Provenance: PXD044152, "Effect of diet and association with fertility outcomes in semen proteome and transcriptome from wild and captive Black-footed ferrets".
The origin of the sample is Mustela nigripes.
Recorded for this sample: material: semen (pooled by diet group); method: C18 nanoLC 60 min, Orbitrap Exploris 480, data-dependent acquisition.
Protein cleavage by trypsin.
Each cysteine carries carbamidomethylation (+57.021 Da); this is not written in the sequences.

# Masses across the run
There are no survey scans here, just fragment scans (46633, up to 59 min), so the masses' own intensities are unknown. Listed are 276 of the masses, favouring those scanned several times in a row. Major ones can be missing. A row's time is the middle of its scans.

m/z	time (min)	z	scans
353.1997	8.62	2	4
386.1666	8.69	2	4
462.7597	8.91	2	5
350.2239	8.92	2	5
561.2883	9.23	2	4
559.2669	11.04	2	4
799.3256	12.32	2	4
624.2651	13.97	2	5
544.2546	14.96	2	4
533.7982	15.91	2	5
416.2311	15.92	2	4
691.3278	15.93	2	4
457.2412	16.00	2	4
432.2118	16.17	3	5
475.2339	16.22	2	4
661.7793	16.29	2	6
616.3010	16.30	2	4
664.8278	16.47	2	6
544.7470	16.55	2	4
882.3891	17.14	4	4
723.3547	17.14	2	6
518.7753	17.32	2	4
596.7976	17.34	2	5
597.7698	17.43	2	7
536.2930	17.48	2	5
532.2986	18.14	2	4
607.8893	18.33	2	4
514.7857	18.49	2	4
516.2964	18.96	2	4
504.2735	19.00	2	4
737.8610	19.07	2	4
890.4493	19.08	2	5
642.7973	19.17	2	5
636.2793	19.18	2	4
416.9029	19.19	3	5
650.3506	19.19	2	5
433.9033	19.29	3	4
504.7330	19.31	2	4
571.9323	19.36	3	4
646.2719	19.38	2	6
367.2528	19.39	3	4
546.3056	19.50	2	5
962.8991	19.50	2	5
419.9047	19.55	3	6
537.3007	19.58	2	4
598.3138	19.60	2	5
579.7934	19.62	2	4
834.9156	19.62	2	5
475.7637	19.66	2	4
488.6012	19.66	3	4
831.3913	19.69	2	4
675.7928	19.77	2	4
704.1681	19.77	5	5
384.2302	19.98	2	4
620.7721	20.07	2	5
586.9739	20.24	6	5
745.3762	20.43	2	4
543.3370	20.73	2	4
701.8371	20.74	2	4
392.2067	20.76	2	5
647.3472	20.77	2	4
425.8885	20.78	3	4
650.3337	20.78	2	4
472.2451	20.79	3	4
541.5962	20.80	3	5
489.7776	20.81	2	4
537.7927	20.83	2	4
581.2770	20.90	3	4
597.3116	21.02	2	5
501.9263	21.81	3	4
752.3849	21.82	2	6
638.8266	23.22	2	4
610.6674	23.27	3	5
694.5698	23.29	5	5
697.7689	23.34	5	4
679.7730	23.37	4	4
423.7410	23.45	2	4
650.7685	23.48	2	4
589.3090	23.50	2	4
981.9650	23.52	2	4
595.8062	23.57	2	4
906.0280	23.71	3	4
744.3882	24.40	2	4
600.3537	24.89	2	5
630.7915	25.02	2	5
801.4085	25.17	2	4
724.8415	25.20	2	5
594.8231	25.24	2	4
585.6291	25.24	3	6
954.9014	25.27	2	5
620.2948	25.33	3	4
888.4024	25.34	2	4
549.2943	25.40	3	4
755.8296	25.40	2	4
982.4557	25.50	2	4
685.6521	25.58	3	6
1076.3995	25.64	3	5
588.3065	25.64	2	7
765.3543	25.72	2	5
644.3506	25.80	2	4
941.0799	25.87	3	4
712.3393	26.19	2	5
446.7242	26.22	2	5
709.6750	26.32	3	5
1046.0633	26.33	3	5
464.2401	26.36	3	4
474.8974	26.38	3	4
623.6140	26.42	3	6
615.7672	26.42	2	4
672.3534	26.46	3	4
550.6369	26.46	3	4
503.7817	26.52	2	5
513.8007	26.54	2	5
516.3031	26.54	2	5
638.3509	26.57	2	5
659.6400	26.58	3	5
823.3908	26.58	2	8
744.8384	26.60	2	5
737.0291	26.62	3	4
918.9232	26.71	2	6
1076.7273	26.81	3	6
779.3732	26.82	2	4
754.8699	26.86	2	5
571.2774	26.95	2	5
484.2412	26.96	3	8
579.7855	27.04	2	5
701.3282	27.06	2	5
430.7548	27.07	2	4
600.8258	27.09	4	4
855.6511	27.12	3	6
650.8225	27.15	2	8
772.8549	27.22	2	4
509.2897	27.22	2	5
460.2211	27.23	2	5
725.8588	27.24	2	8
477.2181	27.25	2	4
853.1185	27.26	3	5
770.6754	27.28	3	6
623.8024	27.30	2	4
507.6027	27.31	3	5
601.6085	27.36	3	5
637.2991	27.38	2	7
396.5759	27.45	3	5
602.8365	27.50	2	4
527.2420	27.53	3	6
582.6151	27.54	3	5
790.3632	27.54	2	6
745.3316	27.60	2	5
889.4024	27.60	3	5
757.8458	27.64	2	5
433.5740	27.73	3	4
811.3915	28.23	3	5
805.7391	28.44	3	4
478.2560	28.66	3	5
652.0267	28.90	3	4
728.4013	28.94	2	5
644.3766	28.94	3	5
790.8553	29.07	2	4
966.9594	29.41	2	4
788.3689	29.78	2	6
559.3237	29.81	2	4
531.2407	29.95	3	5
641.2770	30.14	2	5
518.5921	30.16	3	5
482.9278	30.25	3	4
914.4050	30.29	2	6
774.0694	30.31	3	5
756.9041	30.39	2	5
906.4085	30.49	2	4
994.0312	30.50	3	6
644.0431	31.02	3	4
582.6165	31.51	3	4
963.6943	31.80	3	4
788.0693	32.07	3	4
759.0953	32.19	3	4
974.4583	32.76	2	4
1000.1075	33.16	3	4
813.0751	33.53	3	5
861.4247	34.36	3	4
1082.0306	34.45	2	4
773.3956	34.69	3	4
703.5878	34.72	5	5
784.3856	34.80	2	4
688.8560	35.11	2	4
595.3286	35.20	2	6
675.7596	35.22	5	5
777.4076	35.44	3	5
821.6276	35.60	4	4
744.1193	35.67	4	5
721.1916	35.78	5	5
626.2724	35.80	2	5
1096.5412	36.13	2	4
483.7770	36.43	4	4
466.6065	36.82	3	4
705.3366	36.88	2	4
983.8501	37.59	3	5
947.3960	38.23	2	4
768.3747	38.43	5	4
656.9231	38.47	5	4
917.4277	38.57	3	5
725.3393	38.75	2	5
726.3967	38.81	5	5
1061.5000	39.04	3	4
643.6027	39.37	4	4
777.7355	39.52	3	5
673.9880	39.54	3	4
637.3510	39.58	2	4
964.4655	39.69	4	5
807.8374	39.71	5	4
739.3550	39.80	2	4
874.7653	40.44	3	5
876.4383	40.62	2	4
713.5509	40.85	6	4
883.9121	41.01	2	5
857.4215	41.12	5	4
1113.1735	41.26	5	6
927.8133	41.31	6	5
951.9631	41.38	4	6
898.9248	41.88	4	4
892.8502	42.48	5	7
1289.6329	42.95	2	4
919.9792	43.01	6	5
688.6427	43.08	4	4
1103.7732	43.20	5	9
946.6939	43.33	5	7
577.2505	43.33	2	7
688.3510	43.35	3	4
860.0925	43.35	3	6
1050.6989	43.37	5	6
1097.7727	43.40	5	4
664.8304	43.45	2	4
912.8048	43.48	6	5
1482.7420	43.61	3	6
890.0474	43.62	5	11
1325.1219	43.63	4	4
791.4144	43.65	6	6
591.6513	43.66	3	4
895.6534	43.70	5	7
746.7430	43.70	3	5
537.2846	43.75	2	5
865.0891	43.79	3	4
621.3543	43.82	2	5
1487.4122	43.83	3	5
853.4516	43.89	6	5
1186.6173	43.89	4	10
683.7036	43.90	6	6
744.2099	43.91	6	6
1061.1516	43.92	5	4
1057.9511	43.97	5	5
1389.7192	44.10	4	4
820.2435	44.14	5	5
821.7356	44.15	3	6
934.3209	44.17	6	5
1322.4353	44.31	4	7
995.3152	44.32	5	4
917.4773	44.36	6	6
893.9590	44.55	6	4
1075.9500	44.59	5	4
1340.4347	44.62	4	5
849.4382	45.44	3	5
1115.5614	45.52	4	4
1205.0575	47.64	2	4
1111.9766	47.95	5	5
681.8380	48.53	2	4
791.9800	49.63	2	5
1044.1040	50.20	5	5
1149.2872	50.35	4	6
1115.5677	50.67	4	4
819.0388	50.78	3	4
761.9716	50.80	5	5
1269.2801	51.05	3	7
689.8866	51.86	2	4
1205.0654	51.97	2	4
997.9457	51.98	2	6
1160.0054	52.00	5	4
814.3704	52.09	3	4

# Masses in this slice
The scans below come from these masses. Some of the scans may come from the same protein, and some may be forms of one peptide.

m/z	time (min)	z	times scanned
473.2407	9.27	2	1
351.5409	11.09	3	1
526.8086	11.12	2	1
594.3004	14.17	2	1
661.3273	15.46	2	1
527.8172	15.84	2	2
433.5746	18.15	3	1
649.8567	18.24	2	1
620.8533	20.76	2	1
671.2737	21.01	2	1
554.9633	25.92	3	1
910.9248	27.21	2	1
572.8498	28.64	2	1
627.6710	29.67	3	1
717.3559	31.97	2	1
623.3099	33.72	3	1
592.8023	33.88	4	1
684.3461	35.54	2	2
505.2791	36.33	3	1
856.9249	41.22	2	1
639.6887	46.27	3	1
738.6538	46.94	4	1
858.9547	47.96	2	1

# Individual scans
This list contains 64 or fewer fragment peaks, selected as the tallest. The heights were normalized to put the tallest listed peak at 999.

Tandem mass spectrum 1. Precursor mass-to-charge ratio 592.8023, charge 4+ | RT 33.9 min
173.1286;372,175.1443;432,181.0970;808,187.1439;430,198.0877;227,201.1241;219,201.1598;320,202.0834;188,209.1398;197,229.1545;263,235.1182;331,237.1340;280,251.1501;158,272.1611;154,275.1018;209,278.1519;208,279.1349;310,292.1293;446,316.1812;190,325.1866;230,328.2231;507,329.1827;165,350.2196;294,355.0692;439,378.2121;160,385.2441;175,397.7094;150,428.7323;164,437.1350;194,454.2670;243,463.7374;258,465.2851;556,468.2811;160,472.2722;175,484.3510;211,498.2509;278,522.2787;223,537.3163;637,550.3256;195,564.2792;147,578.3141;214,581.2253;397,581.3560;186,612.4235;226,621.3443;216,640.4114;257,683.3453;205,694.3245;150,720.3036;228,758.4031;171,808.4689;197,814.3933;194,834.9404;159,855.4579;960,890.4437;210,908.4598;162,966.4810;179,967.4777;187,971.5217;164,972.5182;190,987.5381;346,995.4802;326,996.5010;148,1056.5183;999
Proposed peptide: YQVSIHLQDDSVQPHVLMMK
Chance of being right: 0.90
Source protein: Sodium/potassium-transporting ATPase subunit alpha (ATP1A4, M3YR39, Mustela putorius)
Assigned peaks:
y2 +MK: 278.1519
y4 +LM: 522.2787
y5 +V: 621.3443
y6 +H: 758.4031
y7 +P: 855.4579
b2 +YQ: 292.1293
y8-17: 966.4810
b2-17: 275.1018
y8-17 isotope: 967.4777

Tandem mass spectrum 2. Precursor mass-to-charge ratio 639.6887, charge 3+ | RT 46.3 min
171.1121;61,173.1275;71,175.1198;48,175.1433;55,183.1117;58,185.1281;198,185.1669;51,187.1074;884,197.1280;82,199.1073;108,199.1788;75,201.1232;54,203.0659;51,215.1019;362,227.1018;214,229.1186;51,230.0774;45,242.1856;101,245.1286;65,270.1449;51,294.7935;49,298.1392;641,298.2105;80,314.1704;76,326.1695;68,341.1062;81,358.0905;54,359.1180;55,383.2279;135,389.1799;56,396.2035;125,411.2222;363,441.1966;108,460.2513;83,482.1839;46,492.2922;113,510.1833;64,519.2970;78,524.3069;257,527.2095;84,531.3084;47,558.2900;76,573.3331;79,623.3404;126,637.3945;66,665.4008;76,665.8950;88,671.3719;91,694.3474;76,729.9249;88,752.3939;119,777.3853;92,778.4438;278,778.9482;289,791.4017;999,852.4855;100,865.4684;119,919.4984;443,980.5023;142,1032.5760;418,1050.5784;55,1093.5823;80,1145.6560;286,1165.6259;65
Proposed peptide: DVFPEAIIIKPSDIFGR
Chance of being right: 0.99
Source protein: NADH dehydrogenase [ubiquinone] 1 alpha subcomplex subunit 9, mitochondrial (NDUFA9, M3YCN0, Mustela putorius)
Assigned peaks:
y1 +R: 175.1198
y4 +IFG: 492.2922
y6 +SD: 694.3474
y7 +P: 791.4017
y7^2: 396.2035
y8 +K: 919.4984
y8^2: 460.2513
y9 +I: 1032.5760
y10 +I: 1145.6560
y10^2: 573.3331
y12^2 +AI: 665.4008
y13^2 +E: 729.9249
y14^2 +P: 778.4438
y14^3: 519.2970
b2 +DV: 215.1019
a2: 187.1074
internal-AI: 185.1281
internal-PE-28: 199.1073
internal-DI-28: 201.1232
internal-SD: 203.0659
internal-PE: 227.1018
internal-DI: 229.1186
internal-IK: 242.1856
internal-FP: 245.1286
internal-PEA: 298.1392
internal-AII: 298.2105
internal-EAI: 314.1704
internal-PEAI: 411.2222
internal-PEAII: 524.3069
y14^2 isotope: 778.9482

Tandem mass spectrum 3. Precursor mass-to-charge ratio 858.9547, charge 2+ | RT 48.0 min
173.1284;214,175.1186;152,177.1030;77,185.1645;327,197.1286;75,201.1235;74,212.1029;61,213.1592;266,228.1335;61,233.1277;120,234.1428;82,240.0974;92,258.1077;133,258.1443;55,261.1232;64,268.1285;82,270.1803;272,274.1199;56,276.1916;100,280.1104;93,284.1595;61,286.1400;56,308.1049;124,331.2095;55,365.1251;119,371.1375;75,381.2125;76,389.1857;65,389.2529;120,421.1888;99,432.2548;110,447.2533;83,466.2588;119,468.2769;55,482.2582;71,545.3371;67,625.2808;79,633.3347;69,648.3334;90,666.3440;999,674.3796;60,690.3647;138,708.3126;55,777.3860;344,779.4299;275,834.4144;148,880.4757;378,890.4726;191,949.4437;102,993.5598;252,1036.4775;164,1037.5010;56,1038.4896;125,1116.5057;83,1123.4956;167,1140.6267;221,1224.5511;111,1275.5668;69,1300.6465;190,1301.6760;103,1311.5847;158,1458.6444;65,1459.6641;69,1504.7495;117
Proposed peptide: VLGFCFLTLPSTFSK
Chance of being right: 0.99
Source protein: Sodium/potassium-transporting ATPase subunit alpha (ATP1A4, M3YR39, Mustela putorius)
Assigned peaks:
y2 +SK: 234.1428
y3 +F: 381.2125
y4 +T: 482.2582
y6 +PS: 666.3440
y7 +L: 779.4299
y8 +T: 880.4757
y9 +L: 993.5598
y10 +F: 1140.6267
y11 +C: 1300.6465
y13 +GF: 1504.7495
b2 +VL: 213.1592
b3 +G: 270.1803
y6-18: 648.3334
a2: 185.1645
internal-PST-18: 268.1285
internal-FC-28: 280.1104
internal-PST: 286.1400
internal-FC: 308.1049
internal-GFC: 365.1251
internal-CFL: 421.1888

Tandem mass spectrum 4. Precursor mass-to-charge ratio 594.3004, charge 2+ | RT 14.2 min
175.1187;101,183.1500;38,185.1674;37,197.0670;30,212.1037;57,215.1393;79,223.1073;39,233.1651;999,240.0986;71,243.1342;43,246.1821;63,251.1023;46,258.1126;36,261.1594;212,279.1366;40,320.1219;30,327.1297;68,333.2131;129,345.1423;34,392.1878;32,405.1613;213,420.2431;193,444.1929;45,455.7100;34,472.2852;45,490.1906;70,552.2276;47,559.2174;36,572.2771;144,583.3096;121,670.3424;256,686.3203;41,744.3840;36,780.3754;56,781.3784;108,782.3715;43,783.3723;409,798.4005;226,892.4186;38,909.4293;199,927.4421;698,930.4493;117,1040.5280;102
Proposed peptide: FIEQSYSSVK
Chance of being right: 0.99
Source protein: Sodium/potassium-transporting ATPase subunit alpha (ATP1A4, M3YR39, Mustela putorius)
Assigned peaks:
y2 +VK: 246.1821
y3 +S: 333.2131
y4 +S: 420.2431
y5 +Y: 583.3096
y6 +S: 670.3424
y7 +Q: 798.4005
y8 +E: 927.4421
y9 +I: 1040.5280
b2 +FI: 261.1594
y7-17: 781.3784
y8-18: 909.4293
y8-17^2: 455.7100
a2: 233.1651
internal-IE-28: 215.1393
internal-SY-28: 223.1073
internal-IE: 243.1342
internal-SY: 251.1023
internal-EQS-18: 327.1297
internal-EQS: 345.1423

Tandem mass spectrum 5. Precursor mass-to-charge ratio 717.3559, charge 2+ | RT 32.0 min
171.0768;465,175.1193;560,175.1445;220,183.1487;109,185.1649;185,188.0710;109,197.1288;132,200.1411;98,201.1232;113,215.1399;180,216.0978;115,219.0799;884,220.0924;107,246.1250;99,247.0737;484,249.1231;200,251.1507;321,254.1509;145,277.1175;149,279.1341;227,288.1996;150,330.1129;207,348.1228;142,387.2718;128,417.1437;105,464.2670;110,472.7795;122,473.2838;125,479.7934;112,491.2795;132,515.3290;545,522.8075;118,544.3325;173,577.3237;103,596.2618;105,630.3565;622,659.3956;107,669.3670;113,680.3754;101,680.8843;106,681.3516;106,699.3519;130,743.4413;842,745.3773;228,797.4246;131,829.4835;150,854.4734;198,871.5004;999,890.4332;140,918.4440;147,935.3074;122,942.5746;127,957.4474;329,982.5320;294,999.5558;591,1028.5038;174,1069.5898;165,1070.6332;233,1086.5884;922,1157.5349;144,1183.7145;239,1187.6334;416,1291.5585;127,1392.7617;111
Proposed peptide: DMTSQQLDQVLR
Chance of being right: 0.99
Source protein: Sodium/potassium-transporting ATPase subunit alpha (ATP1A4, M3YR39, Mustela putorius)
Assigned peaks:
y1 +R: 175.1193
y2 +L: 288.1996
y3 +V: 387.2718
y4 +Q: 515.3290
y5 +D: 630.3565
y6 +L: 743.4413
y7 +Q: 871.5004
y8 +Q: 999.5558
y9 +S: 1086.5884
y10 +T: 1187.6334
b2 +DM: 247.0737
b3 +T: 348.1228
y7-17: 854.4734
y8-17: 982.5320
y8-18^2: 491.2795
b3-18: 330.1129
b4-18: 417.1437
a2: 219.0799
internal-SQ: 216.0978

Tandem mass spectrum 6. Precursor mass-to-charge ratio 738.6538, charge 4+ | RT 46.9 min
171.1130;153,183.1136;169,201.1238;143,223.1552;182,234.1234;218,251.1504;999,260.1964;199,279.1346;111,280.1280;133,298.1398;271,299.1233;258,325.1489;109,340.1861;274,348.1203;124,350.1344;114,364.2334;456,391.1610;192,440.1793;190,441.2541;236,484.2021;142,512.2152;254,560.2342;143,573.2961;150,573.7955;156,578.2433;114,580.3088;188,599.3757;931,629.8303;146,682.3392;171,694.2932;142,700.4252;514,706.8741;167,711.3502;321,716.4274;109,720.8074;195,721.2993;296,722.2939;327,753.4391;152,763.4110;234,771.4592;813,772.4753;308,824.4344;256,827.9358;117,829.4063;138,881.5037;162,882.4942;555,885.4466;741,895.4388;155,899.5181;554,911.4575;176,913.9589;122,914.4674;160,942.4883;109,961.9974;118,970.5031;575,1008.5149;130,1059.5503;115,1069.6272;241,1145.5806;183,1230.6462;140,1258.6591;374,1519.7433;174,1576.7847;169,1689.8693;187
Proposed peptide: LHITDMLSPHLPGLEDLGIQATPLELK
Chance of being right: 0.99
Source protein: NADH dehydrogenase [ubiquinone] 1 alpha subcomplex subunit 9, mitochondrial (NDUFA9, M3YCN0, Mustela putorius)
Assigned peaks:
y2 +LK: 260.1964
y5 +PLE: 599.3757
y6 +T: 700.4252
y7 +A: 771.4592
y8 +Q: 899.5181
y10 +GI: 1069.6272
b2 +LH: 251.1504
b3 +I: 364.2334
b5 +TD: 580.3088
b6 +M: 711.3502
b7 +L: 824.4344
b8 +S: 911.4575
b9 +P: 1008.5149
b10 +H: 1145.5806
b10^2: 573.2961
b11 +L: 1258.6591
b11^2: 629.8303
b13^2 +PG: 706.8741
b14^2 +L: 763.4110
b15^2 +E: 827.9358
b16^2 +D: 885.4466
b18^2 +LG: 970.5031
y8-18: 881.5037
y8-17: 882.4942
y8-18^2: 441.2541
a2: 223.1552
internal-GL: 171.1130
internal-LS-18: 183.1136
internal-LS: 201.1238
internal-PLE: 340.1861
internal-TDM: 348.1203
b10^2 isotope: 573.7955

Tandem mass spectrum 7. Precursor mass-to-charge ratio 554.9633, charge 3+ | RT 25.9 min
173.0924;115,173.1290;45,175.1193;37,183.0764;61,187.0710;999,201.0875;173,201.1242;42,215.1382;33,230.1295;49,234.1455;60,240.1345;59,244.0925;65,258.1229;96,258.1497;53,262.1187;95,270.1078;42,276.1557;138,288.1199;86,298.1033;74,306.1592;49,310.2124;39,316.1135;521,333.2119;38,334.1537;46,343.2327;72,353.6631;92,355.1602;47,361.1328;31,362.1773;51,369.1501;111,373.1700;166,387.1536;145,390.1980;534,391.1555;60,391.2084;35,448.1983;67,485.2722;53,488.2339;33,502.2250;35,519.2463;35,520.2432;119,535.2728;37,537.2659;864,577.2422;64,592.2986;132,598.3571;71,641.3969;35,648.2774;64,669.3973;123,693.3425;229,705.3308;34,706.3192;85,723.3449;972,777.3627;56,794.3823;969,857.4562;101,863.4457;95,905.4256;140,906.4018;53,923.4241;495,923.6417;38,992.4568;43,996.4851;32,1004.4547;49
Proposed peptide: KADIGIAMGITGSDVSK
Chance of being right: 0.90
Source protein: Sodium/potassium-transporting ATPase subunit alpha (ATP1A4, M3YR39, Mustela putorius)
Assigned peaks:
y2 +SK: 234.1455
y3 +V: 333.2119
y5 +SD: 535.2728
y6 +G: 592.2986
y7 +T: 693.3425
y9 +GI: 863.4457
b5: 485.2722
b6 +I: 598.3571
b7 +A: 669.3973
b9 +MG: 857.4562
a7: 641.3969

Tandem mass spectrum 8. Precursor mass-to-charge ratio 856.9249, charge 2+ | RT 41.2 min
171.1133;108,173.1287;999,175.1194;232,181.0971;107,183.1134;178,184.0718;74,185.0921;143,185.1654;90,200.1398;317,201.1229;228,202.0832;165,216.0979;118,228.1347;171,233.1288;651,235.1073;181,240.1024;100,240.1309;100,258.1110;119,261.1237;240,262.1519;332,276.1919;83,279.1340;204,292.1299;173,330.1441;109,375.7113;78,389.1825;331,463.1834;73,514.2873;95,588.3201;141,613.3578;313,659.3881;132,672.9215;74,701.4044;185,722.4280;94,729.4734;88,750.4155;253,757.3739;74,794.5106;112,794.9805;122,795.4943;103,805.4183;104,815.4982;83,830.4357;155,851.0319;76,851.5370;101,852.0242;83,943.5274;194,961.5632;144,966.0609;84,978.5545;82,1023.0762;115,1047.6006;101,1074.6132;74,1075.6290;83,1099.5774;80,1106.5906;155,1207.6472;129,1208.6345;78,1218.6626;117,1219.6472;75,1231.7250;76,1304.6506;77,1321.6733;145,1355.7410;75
Proposed peptide: DFQNTYLELGGLGER picked at isotope +1
Chance of being right: 0.99
Source protein: Sodium/potassium-transporting ATPase subunit alpha (ATP1A4, M3YR39, Mustela putorius)
Assigned peaks:
y1 +R: 175.1194
y6: 588.3201
y7 +L: 701.4044
y8 +E: 830.4357
y9 +L: 943.5274
y10 +Y: 1106.5906
y11 +T: 1207.6472
y12 +N: 1321.6733
y12-17: 1304.6506
a2: 235.1073

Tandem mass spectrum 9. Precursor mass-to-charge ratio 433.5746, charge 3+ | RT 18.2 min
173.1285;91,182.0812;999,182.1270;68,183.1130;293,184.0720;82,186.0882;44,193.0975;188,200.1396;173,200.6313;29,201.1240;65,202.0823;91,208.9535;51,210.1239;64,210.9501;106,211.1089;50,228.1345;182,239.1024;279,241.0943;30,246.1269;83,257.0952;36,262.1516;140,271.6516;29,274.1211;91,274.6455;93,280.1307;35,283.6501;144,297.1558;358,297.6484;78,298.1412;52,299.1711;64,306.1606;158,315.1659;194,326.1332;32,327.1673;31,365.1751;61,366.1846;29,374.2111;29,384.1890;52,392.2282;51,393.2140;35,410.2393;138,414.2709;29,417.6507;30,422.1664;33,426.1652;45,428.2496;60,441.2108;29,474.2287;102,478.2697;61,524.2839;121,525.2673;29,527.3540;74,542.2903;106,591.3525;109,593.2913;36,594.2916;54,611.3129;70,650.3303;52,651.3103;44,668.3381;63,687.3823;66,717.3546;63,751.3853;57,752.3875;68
Proposed peptide: GIINAIKDPDSR
Chance of being right: 0.90
Source protein: NADH dehydrogenase [ubiquinone] 1 alpha subcomplex subunit 9, mitochondrial (NDUFA9, M3YCN0, Mustela putorius)
Assigned peaks:
y2 +SR: 262.1516
y4 +PD: 474.2287
y6 +KD: 717.3546

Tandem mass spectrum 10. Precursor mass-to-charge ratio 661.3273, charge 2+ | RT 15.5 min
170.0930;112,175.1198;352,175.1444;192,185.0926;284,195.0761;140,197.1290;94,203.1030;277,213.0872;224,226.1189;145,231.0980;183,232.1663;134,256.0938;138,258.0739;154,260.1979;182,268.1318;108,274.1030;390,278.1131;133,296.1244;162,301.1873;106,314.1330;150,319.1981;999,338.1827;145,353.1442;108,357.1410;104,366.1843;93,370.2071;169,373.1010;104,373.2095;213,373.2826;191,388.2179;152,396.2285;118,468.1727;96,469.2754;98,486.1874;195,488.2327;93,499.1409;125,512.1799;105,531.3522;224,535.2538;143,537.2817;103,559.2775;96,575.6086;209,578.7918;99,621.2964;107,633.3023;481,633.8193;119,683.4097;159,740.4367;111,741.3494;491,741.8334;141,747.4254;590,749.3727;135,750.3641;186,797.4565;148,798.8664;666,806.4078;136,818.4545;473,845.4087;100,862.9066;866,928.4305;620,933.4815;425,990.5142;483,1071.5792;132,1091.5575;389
Proposed peptide: ETTGDASESALLK
Chance of being right: 0.99
Source protein: Sodium/potassium-transporting ATPase subunit alpha (ATP1A4, M3YR39, Mustela putorius)
Assigned peaks:
y2 +LK: 260.1979
y3 +L: 373.2826
y5 +SA: 531.3522
y7 +SE: 747.4254
y8 +A: 818.4545
y9 +D: 933.4815
y10 +G: 990.5142
y11 +T: 1091.5575
b2 +ET: 231.0980
y11-18^2: 537.2817
b2-18: 213.0872
b3-18: 314.1330
b5-18: 486.1874
a2: 203.1030
internal-TGD-18: 256.0938
internal-TGD: 274.1030

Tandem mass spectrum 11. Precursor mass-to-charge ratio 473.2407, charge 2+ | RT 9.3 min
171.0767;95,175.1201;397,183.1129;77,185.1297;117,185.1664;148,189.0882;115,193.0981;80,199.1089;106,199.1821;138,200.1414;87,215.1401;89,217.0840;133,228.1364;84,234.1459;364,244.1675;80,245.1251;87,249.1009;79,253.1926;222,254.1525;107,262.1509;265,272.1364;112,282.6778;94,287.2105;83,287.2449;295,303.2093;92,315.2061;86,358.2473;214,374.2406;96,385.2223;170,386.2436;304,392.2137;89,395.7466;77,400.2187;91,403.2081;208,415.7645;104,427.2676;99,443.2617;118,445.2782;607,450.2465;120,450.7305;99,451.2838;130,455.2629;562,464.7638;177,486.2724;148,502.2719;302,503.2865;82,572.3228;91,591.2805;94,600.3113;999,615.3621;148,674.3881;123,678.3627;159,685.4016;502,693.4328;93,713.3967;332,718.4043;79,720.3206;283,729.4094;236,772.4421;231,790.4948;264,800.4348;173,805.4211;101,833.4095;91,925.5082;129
Proposed peptide: TDNLVNNR
Chance of being right: 0.90
Source protein: Sodium/potassium-transporting ATPase subunit alpha (ATP1A4, M3YR39, Mustela putorius)
Assigned peaks:
y1 +R: 175.1201
y3 +NN: 403.2081
y4 +V: 502.2719
y5 +L: 615.3621
y6 +N: 729.4094
b2 +TD: 217.0840
y2-17: 272.1364
a2: 189.0882

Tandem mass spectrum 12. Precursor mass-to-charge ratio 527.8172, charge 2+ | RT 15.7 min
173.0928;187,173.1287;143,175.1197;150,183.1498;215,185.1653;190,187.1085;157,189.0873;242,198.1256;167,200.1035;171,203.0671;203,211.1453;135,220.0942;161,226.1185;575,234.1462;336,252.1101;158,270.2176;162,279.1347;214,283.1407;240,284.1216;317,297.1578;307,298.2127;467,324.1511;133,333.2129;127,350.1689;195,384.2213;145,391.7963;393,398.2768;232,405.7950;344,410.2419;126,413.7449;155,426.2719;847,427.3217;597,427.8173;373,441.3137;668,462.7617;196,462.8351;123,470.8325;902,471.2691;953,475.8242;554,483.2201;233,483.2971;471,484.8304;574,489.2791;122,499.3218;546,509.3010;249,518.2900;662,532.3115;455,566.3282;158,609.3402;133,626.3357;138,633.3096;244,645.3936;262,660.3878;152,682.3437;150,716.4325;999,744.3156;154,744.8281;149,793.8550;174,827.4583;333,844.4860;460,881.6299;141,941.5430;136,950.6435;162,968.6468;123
Proposed peptide: IPQAIAQVSK
Chance of being right: 0.99
Source protein: NADH dehydrogenase [ubiquinone] 1 alpha subcomplex subunit 9, mitochondrial (NDUFA9, M3YCN0, Mustela putorius)
Assigned peaks:
y2 +SK: 234.1462
y3 +V: 333.2129
y5 +AQ: 532.3115
y6 +I: 645.3936
y7 +A: 716.4325
y8 +Q: 844.4860
y9 +P: 941.5430
y9^2: 471.2691
b2 +IP: 211.1453
b4 +QA: 410.2419
y8-17: 827.4583
y8-18^2: 413.7449
y9-17^2: 462.7617
a2: 183.1498
internal-PQA: 297.1578
internal-PQAIAQ: 609.3402

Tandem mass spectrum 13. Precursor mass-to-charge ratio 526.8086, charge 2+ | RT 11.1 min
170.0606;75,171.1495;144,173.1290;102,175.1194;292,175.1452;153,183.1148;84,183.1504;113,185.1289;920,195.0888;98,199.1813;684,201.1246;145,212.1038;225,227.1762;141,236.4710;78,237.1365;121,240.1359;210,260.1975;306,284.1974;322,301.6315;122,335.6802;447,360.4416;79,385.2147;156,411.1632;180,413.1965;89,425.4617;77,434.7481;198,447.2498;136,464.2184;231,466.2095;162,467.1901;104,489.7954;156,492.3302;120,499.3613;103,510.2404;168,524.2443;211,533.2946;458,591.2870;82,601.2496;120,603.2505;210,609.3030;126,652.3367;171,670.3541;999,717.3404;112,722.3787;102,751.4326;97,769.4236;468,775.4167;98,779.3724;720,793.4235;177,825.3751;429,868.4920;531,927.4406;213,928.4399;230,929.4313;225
Proposed peptide: AIVVHGSELK
Chance of being right: 0.99
Source protein: Sodium/potassium-transporting ATPase subunit alpha (ATP1A4, M3YR39, Mustela putorius)
Assigned peaks:
y2 +LK: 260.1975
y5 +GSE: 533.2946
y6 +H: 670.3541
y6^2: 335.6802
y7 +V: 769.4236
y7^2: 385.2147
y8 +V: 868.4920
y8^2: 434.7481
b2 +AI: 185.1289
b3 +V: 284.1974
b8: 793.4235
y6-18: 652.3367
b8-18: 775.4167
internal-HG: 195.0888
internal-VH: 237.1365
internal-HGSE: 411.1632

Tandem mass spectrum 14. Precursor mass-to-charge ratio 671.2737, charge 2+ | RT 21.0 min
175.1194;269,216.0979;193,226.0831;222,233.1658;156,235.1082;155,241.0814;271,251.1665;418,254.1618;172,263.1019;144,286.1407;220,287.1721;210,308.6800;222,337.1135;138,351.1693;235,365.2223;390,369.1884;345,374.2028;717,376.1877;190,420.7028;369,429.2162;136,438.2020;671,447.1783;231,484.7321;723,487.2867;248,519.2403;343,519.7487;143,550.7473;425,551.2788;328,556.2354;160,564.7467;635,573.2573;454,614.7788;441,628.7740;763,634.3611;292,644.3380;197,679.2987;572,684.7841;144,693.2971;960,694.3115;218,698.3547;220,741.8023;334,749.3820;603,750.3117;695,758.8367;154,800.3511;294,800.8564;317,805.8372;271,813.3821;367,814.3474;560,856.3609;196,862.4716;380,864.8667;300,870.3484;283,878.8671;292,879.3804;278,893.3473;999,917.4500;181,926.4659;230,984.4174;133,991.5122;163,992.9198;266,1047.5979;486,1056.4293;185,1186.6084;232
Proposed peptide: GVEYPMDDEMR
Chance of being right: 0.90
Source protein: Sodium/potassium-transporting ATPase subunit alpha (ATP1A4, M3YR39, Mustela putorius)
Assigned peaks:
y1 +R: 175.1194
y7: 893.3473
y7^2: 447.1783
y8 +Y: 1056.4293
b3 +GVE: 286.1407
Likely co-fragmented peptide: RPDRGEEQCQENQELDFISGM(+15.99)K (4+), giving b2 254.1618, y3 351.1693, b3 369.1884, y4 438.2020, y6 698.3547, y7 813.3821, y8 926.4659

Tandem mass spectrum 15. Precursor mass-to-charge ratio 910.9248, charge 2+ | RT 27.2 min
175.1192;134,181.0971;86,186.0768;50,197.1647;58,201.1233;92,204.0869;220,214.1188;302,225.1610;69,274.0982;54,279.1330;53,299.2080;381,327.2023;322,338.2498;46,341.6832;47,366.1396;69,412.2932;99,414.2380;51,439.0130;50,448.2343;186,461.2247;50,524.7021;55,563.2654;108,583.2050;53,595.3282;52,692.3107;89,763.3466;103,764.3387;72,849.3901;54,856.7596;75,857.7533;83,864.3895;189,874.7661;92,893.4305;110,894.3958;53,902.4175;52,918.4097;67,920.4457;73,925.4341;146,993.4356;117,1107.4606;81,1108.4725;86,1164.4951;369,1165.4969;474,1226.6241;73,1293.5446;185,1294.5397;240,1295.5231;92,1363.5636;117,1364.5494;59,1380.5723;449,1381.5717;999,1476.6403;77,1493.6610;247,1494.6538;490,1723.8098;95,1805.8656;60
Proposed peptide: GVGIISEGNETAEDMAAR picked at isotope +1
Chance of being right: 0.98
Source protein: Sodium/potassium-transporting ATPase subunit alpha (ATP1A4, M3YR39, Mustela putorius)
Assigned peaks:
y1 +R: 175.1192
y4 +MAA: 448.2343
y5 +D: 563.2654
y6 +E: 692.3107
y7 +A: 763.3466
y8 +T: 864.3895
y9 +E: 993.4356
y10 +N: 1107.4606
y11 +G: 1164.4951
y12 +E: 1293.5446
y13 +S: 1380.5723
y14 +I: 1493.6610
b3 +GVG: 214.1188
b4 +I: 327.2023
y13-17: 1363.5636
y14-17: 1476.6403
a4: 299.2080
y10 isotope: 1108.4725
y11 isotope: 1165.4969
y12 isotope: 1294.5397
y13 isotope: 1381.5717
y14 isotope: 1494.6538

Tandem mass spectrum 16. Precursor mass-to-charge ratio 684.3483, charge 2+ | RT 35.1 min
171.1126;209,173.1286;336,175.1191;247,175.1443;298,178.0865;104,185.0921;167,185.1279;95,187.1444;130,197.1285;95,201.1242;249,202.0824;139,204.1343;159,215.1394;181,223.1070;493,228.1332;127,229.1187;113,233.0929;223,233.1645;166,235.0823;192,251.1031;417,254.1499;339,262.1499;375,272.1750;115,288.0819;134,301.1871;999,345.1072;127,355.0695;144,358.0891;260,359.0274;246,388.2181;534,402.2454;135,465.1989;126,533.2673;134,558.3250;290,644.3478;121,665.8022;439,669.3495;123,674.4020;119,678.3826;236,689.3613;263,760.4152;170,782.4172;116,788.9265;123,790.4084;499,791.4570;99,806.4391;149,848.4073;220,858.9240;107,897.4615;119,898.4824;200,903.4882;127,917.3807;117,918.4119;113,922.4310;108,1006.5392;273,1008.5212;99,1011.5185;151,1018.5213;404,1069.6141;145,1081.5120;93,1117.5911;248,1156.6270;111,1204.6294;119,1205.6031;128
Proposed peptide: YSVDLTMGLSPGK
Chance of being right: 0.99
Source protein: Sodium/potassium-transporting ATPase subunit alpha (ATP1A4, M3YR39, Mustela putorius)
Assigned peaks:
y2 +GK: 204.1343
y3 +P: 301.1871
y4 +S: 388.2181
y6 +GL: 558.3250
y7 +M: 689.3613
y8 +T: 790.4084
y9 +L: 903.4882
y10 +D: 1018.5213
y11 +V: 1117.5911
y12 +S: 1204.6294
b2 +YS: 251.1031
b4 +VD: 465.1989
b2-18: 233.0929
a2: 223.1070

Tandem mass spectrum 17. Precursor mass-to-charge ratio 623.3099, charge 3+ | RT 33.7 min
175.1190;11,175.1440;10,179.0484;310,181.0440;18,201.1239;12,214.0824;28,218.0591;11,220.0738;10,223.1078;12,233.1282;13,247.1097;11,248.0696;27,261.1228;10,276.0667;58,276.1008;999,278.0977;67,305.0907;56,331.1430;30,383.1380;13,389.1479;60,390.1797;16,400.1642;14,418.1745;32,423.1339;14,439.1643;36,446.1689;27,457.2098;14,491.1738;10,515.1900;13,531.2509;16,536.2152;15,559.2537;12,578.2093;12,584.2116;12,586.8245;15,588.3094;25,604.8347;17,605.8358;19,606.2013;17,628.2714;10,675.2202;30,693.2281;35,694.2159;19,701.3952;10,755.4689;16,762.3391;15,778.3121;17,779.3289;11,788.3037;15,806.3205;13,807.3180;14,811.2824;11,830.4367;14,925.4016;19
Proposed peptide: RDFQNTYLELGGLGER
Chance of being right: 0.80
Other possibilities: anything else, probability 0.20
Source protein: Sodium/potassium-transporting ATPase subunit alpha (ATP1A4, M3YR39, Mustela putorius), if the peptide is right
Assigned peaks:
y1 +R: 175.1190
y6: 588.3094
y7 +L: 701.3952
y8 +E: 830.4367

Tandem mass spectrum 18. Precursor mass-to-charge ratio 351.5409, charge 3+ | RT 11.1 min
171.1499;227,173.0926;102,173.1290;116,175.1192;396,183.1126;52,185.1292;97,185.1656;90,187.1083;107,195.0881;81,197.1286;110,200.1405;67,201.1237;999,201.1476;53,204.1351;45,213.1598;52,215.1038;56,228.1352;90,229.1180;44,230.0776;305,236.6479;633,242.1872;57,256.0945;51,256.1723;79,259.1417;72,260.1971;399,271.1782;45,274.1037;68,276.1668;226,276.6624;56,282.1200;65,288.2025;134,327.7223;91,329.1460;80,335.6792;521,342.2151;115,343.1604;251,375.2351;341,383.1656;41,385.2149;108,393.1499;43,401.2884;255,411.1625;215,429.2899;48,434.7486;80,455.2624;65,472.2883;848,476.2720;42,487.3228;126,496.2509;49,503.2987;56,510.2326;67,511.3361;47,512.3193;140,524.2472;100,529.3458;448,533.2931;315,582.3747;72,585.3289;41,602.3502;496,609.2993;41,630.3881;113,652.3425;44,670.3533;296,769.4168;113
Same neutral mass as scan 13, at another charge and at about the same time. Recurring here: scan 13's b2, y2, y5, y6, y6^2, y7, y7^2 and y8^2.
Proposed peptide: AIVVHGSELK
Chance of being right: 0.99
Source protein: Sodium/potassium-transporting ATPase subunit alpha (ATP1A4, M3YR39, Mustela putorius)
Assigned peaks:
y2 +LK: 260.1971
y4 +SE: 476.2720
y5 +G: 533.2931
y6 +H: 670.3533
y6^2: 335.6792
y7 +V: 769.4168
y7^2: 385.2149
y8^2 +V: 434.7486
b2 +AI: 185.1292
y2-18: 242.1872
y6-18: 652.3425

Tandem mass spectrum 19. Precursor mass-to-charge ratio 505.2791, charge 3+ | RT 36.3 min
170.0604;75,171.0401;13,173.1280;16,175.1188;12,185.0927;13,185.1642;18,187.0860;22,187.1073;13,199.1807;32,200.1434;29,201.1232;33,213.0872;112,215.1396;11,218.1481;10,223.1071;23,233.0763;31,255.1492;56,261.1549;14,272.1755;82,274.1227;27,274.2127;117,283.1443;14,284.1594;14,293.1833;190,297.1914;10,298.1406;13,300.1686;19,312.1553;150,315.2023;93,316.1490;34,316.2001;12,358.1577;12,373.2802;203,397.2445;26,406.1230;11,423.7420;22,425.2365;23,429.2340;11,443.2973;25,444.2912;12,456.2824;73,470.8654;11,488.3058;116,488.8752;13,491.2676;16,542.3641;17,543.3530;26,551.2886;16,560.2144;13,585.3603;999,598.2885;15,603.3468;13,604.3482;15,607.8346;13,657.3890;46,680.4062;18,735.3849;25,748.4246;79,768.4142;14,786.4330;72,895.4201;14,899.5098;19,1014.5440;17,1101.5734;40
Proposed peptide: WLLSDIEDVKPAK
Chance of being right: 0.99
Source protein: NADH dehydrogenase [ubiquinone] 1 alpha subcomplex subunit 9, mitochondrial (NDUFA9, M3YCN0, Mustela putorius)
Assigned peaks:
y2 +AK: 218.1481
y3 +P: 315.2023
y4 +K: 443.2973
y5 +V: 542.3641
y6 +D: 657.3890
y7 +E: 786.4330
y8 +I: 899.5098
y9 +D: 1014.5440
y10 +S: 1101.5734
y10^2: 551.2886
y11^2 +L: 607.8346
b2 +WL: 300.1686
y2-17: 201.1232
y3-18: 297.1914
y7-18: 768.4142
a2: 272.1755

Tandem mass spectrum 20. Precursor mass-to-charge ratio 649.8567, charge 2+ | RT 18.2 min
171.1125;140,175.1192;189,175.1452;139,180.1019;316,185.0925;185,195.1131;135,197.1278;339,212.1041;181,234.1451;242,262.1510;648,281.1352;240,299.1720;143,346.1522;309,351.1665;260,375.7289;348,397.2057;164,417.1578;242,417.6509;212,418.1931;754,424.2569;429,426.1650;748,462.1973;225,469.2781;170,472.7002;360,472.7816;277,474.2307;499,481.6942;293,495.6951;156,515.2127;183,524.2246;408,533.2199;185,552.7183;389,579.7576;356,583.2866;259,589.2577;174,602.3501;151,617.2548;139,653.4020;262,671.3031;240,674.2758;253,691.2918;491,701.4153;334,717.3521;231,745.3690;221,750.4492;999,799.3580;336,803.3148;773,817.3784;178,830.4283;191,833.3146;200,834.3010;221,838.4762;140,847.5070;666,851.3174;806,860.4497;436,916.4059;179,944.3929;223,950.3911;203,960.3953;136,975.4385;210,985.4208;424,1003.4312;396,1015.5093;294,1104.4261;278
The same neutral mass as scan 9, in a different charge state and at about the same time. Recurring here: scan 9's y2, y4 and y6.
Proposed peptide: GIINAIKDPDSR
Chance of being right: 0.90
Source protein: NADH dehydrogenase [ubiquinone] 1 alpha subcomplex subunit 9, mitochondrial (NDUFA9, M3YCN0, Mustela putorius)
Assigned peaks:
y1 +R: 175.1192
y2 +S: 262.1510
y4 +PD: 474.2307
y5 +D: 589.2577
y6 +K: 717.3521
y7 +I: 830.4283
y9 +NA: 1015.5093
b2 +GI: 171.1125
b5 +INA: 469.2781

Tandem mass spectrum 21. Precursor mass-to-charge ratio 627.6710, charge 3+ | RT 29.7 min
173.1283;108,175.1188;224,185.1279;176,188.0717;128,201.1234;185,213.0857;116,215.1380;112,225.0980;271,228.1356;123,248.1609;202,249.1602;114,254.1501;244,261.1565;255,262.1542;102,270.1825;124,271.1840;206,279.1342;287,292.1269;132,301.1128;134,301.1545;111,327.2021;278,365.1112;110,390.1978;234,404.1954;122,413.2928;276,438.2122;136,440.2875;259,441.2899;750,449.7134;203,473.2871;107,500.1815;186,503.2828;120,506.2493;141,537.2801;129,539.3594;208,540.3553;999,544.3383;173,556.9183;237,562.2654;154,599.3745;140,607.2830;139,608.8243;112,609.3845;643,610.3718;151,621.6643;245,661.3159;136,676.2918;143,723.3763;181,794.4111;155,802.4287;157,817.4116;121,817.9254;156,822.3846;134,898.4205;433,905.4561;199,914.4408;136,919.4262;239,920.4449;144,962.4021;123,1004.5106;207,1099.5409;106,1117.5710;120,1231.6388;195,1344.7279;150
Proposed peptide: HSNVVINLVGREWETK
Chance of being right: 0.85
Other possibilities: anything else, probability 0.15
Source protein: NADH dehydrogenase [ubiquinone] 1 alpha subcomplex subunit 9, mitochondrial (NDUFA9, M3YCN0, Mustela putorius)
Assigned peaks:
y2 +TK: 248.1609
y7: 905.4561
y8 +V: 1004.5106
y10 +NL: 1231.6388
y11 +I: 1344.7279
b2 +HS: 225.0980
b4 +NV: 438.2122
b5 +V: 537.2801
b14^2: 817.4116
parent-18^3: 621.6643

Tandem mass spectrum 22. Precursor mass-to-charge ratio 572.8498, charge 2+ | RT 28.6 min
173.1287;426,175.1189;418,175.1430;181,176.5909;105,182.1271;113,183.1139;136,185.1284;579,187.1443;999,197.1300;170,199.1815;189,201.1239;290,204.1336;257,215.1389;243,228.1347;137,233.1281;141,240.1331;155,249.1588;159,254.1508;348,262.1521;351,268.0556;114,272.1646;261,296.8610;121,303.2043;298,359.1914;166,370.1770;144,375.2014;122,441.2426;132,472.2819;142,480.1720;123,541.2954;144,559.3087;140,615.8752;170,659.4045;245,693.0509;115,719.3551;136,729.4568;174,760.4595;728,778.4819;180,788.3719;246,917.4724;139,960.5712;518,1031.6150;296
Proposed peptide: IASLTSGLVVGK
Chance of being right: 0.99
Source protein: Sodium/potassium-transporting ATPase subunit alpha (ATP1A4, M3YR39, Mustela putorius)
Assigned peaks:
y2 +GK: 204.1336
y3 +V: 303.2043
y7: 659.4045
y8 +T: 760.4595
y10 +SL: 960.5712
y11 +A: 1031.6150
b2 +IA: 185.1284
b3 +S: 272.1646
y10-17^2: 472.2819
b3-18: 254.1508
internal-LTSG: 359.1914

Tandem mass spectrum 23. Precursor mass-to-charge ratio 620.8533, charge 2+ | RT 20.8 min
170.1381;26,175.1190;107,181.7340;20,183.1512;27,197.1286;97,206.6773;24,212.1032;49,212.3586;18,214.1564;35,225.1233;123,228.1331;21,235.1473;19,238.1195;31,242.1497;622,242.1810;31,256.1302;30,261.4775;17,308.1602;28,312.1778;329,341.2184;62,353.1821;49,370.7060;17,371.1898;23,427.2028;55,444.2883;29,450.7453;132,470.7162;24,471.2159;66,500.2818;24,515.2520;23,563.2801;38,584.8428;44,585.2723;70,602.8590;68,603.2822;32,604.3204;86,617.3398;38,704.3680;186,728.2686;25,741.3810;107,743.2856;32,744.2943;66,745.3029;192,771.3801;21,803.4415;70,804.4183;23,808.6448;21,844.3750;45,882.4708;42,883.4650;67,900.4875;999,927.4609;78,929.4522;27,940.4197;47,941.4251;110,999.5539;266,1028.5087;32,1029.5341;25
Proposed peptide: LQVPVSQINSR
Chance of being right: 0.99
Source protein: Sodium/potassium-transporting ATPase subunit alpha (ATP1A4, M3YR39, Mustela putorius)
Assigned peaks:
y1 +R: 175.1190
y5: 617.3398
y6 +S: 704.3680
y7 +V: 803.4415
y8 +P: 900.4875
y8^2: 450.7453
y9 +V: 999.5539
y9^2: 500.2818
b2 +LQ: 242.1497
b3 +V: 341.2184
y8-18: 882.4708
y8-17: 883.4650
b2-17: 225.1233
a2: 214.1564
internal-VP: 197.1286
internal-QV: 228.1331

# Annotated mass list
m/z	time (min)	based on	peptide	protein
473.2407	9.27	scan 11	TDNLVNNR	ATP1A4
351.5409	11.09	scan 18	AIVVHGSELK	ATP1A4
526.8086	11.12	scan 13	AIVVHGSELK	ATP1A4
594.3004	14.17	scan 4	FIEQSYSSVK	ATP1A4
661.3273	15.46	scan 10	ETTGDASESALLK	ATP1A4
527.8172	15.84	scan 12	IPQAIAQVSK	NDUFA9
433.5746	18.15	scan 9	GIINAIKDPDSR	NDUFA9
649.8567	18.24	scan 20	GIINAIKDPDSR	NDUFA9
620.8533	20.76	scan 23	LQVPVSQINSR	ATP1A4
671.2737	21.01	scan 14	GVEYPMDDEMR	ATP1A4
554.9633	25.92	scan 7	KADIGIAMGITGSDVSK	ATP1A4
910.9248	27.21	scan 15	GVGIISEGNETAEDMAAR picked at isotope +1	ATP1A4
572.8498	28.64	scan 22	IASLTSGLVVGK	ATP1A4
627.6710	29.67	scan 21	HSNVVINLVGREWETK	NDUFA9
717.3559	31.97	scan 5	DMTSQQLDQVLR	ATP1A4
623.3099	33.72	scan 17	RDFQNTYLELGGLGER (uncertain)	ATP1A4, if the peptide is right
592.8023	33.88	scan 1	YQVSIHLQDDSVQPHVLMMK	ATP1A4
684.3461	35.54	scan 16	YSVDLTMGLSPGK	ATP1A4
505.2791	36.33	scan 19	WLLSDIEDVKPAK	NDUFA9
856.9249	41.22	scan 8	DFQNTYLELGGLGER picked at isotope +1	ATP1A4
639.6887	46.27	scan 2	DVFPEAIIIKPSDIFGR	NDUFA9
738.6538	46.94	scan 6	LHITDMLSPHLPGLEDLGIQATPLELK	NDUFA9
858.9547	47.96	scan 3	VLGFCFLTLPSTFSK	ATP1A4

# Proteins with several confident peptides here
- Scans 1, 3, 4, 5, 7, 8, 10, 11, 13, 14, 15, 16, 18, 22 and 23: 14 peptides of Sodium/potassium-transporting ATPase subunit alpha (ATP1A4, M3YR39, Mustela putorius). These scans cover residues 65-77, 280-291, 456-478, 498-517, 534-544, 546-575, 638-666, 670-691, 735-751 and 849-856 of its 1031 residues. Scan 17 may belong here too.
- Scans 2, 6, 9, 12, 19, 20 and 21: 6 peptides of NADH dehydrogenase [ubiquinone] 1 alpha subcomplex subunit 9, mitochondrial (NDUFA9, M3YCN0, Mustela putorius). These scans cover residues 122-137, 148-157, 193-209, 248-259, 322-348 and 361-373 of its 377 residues.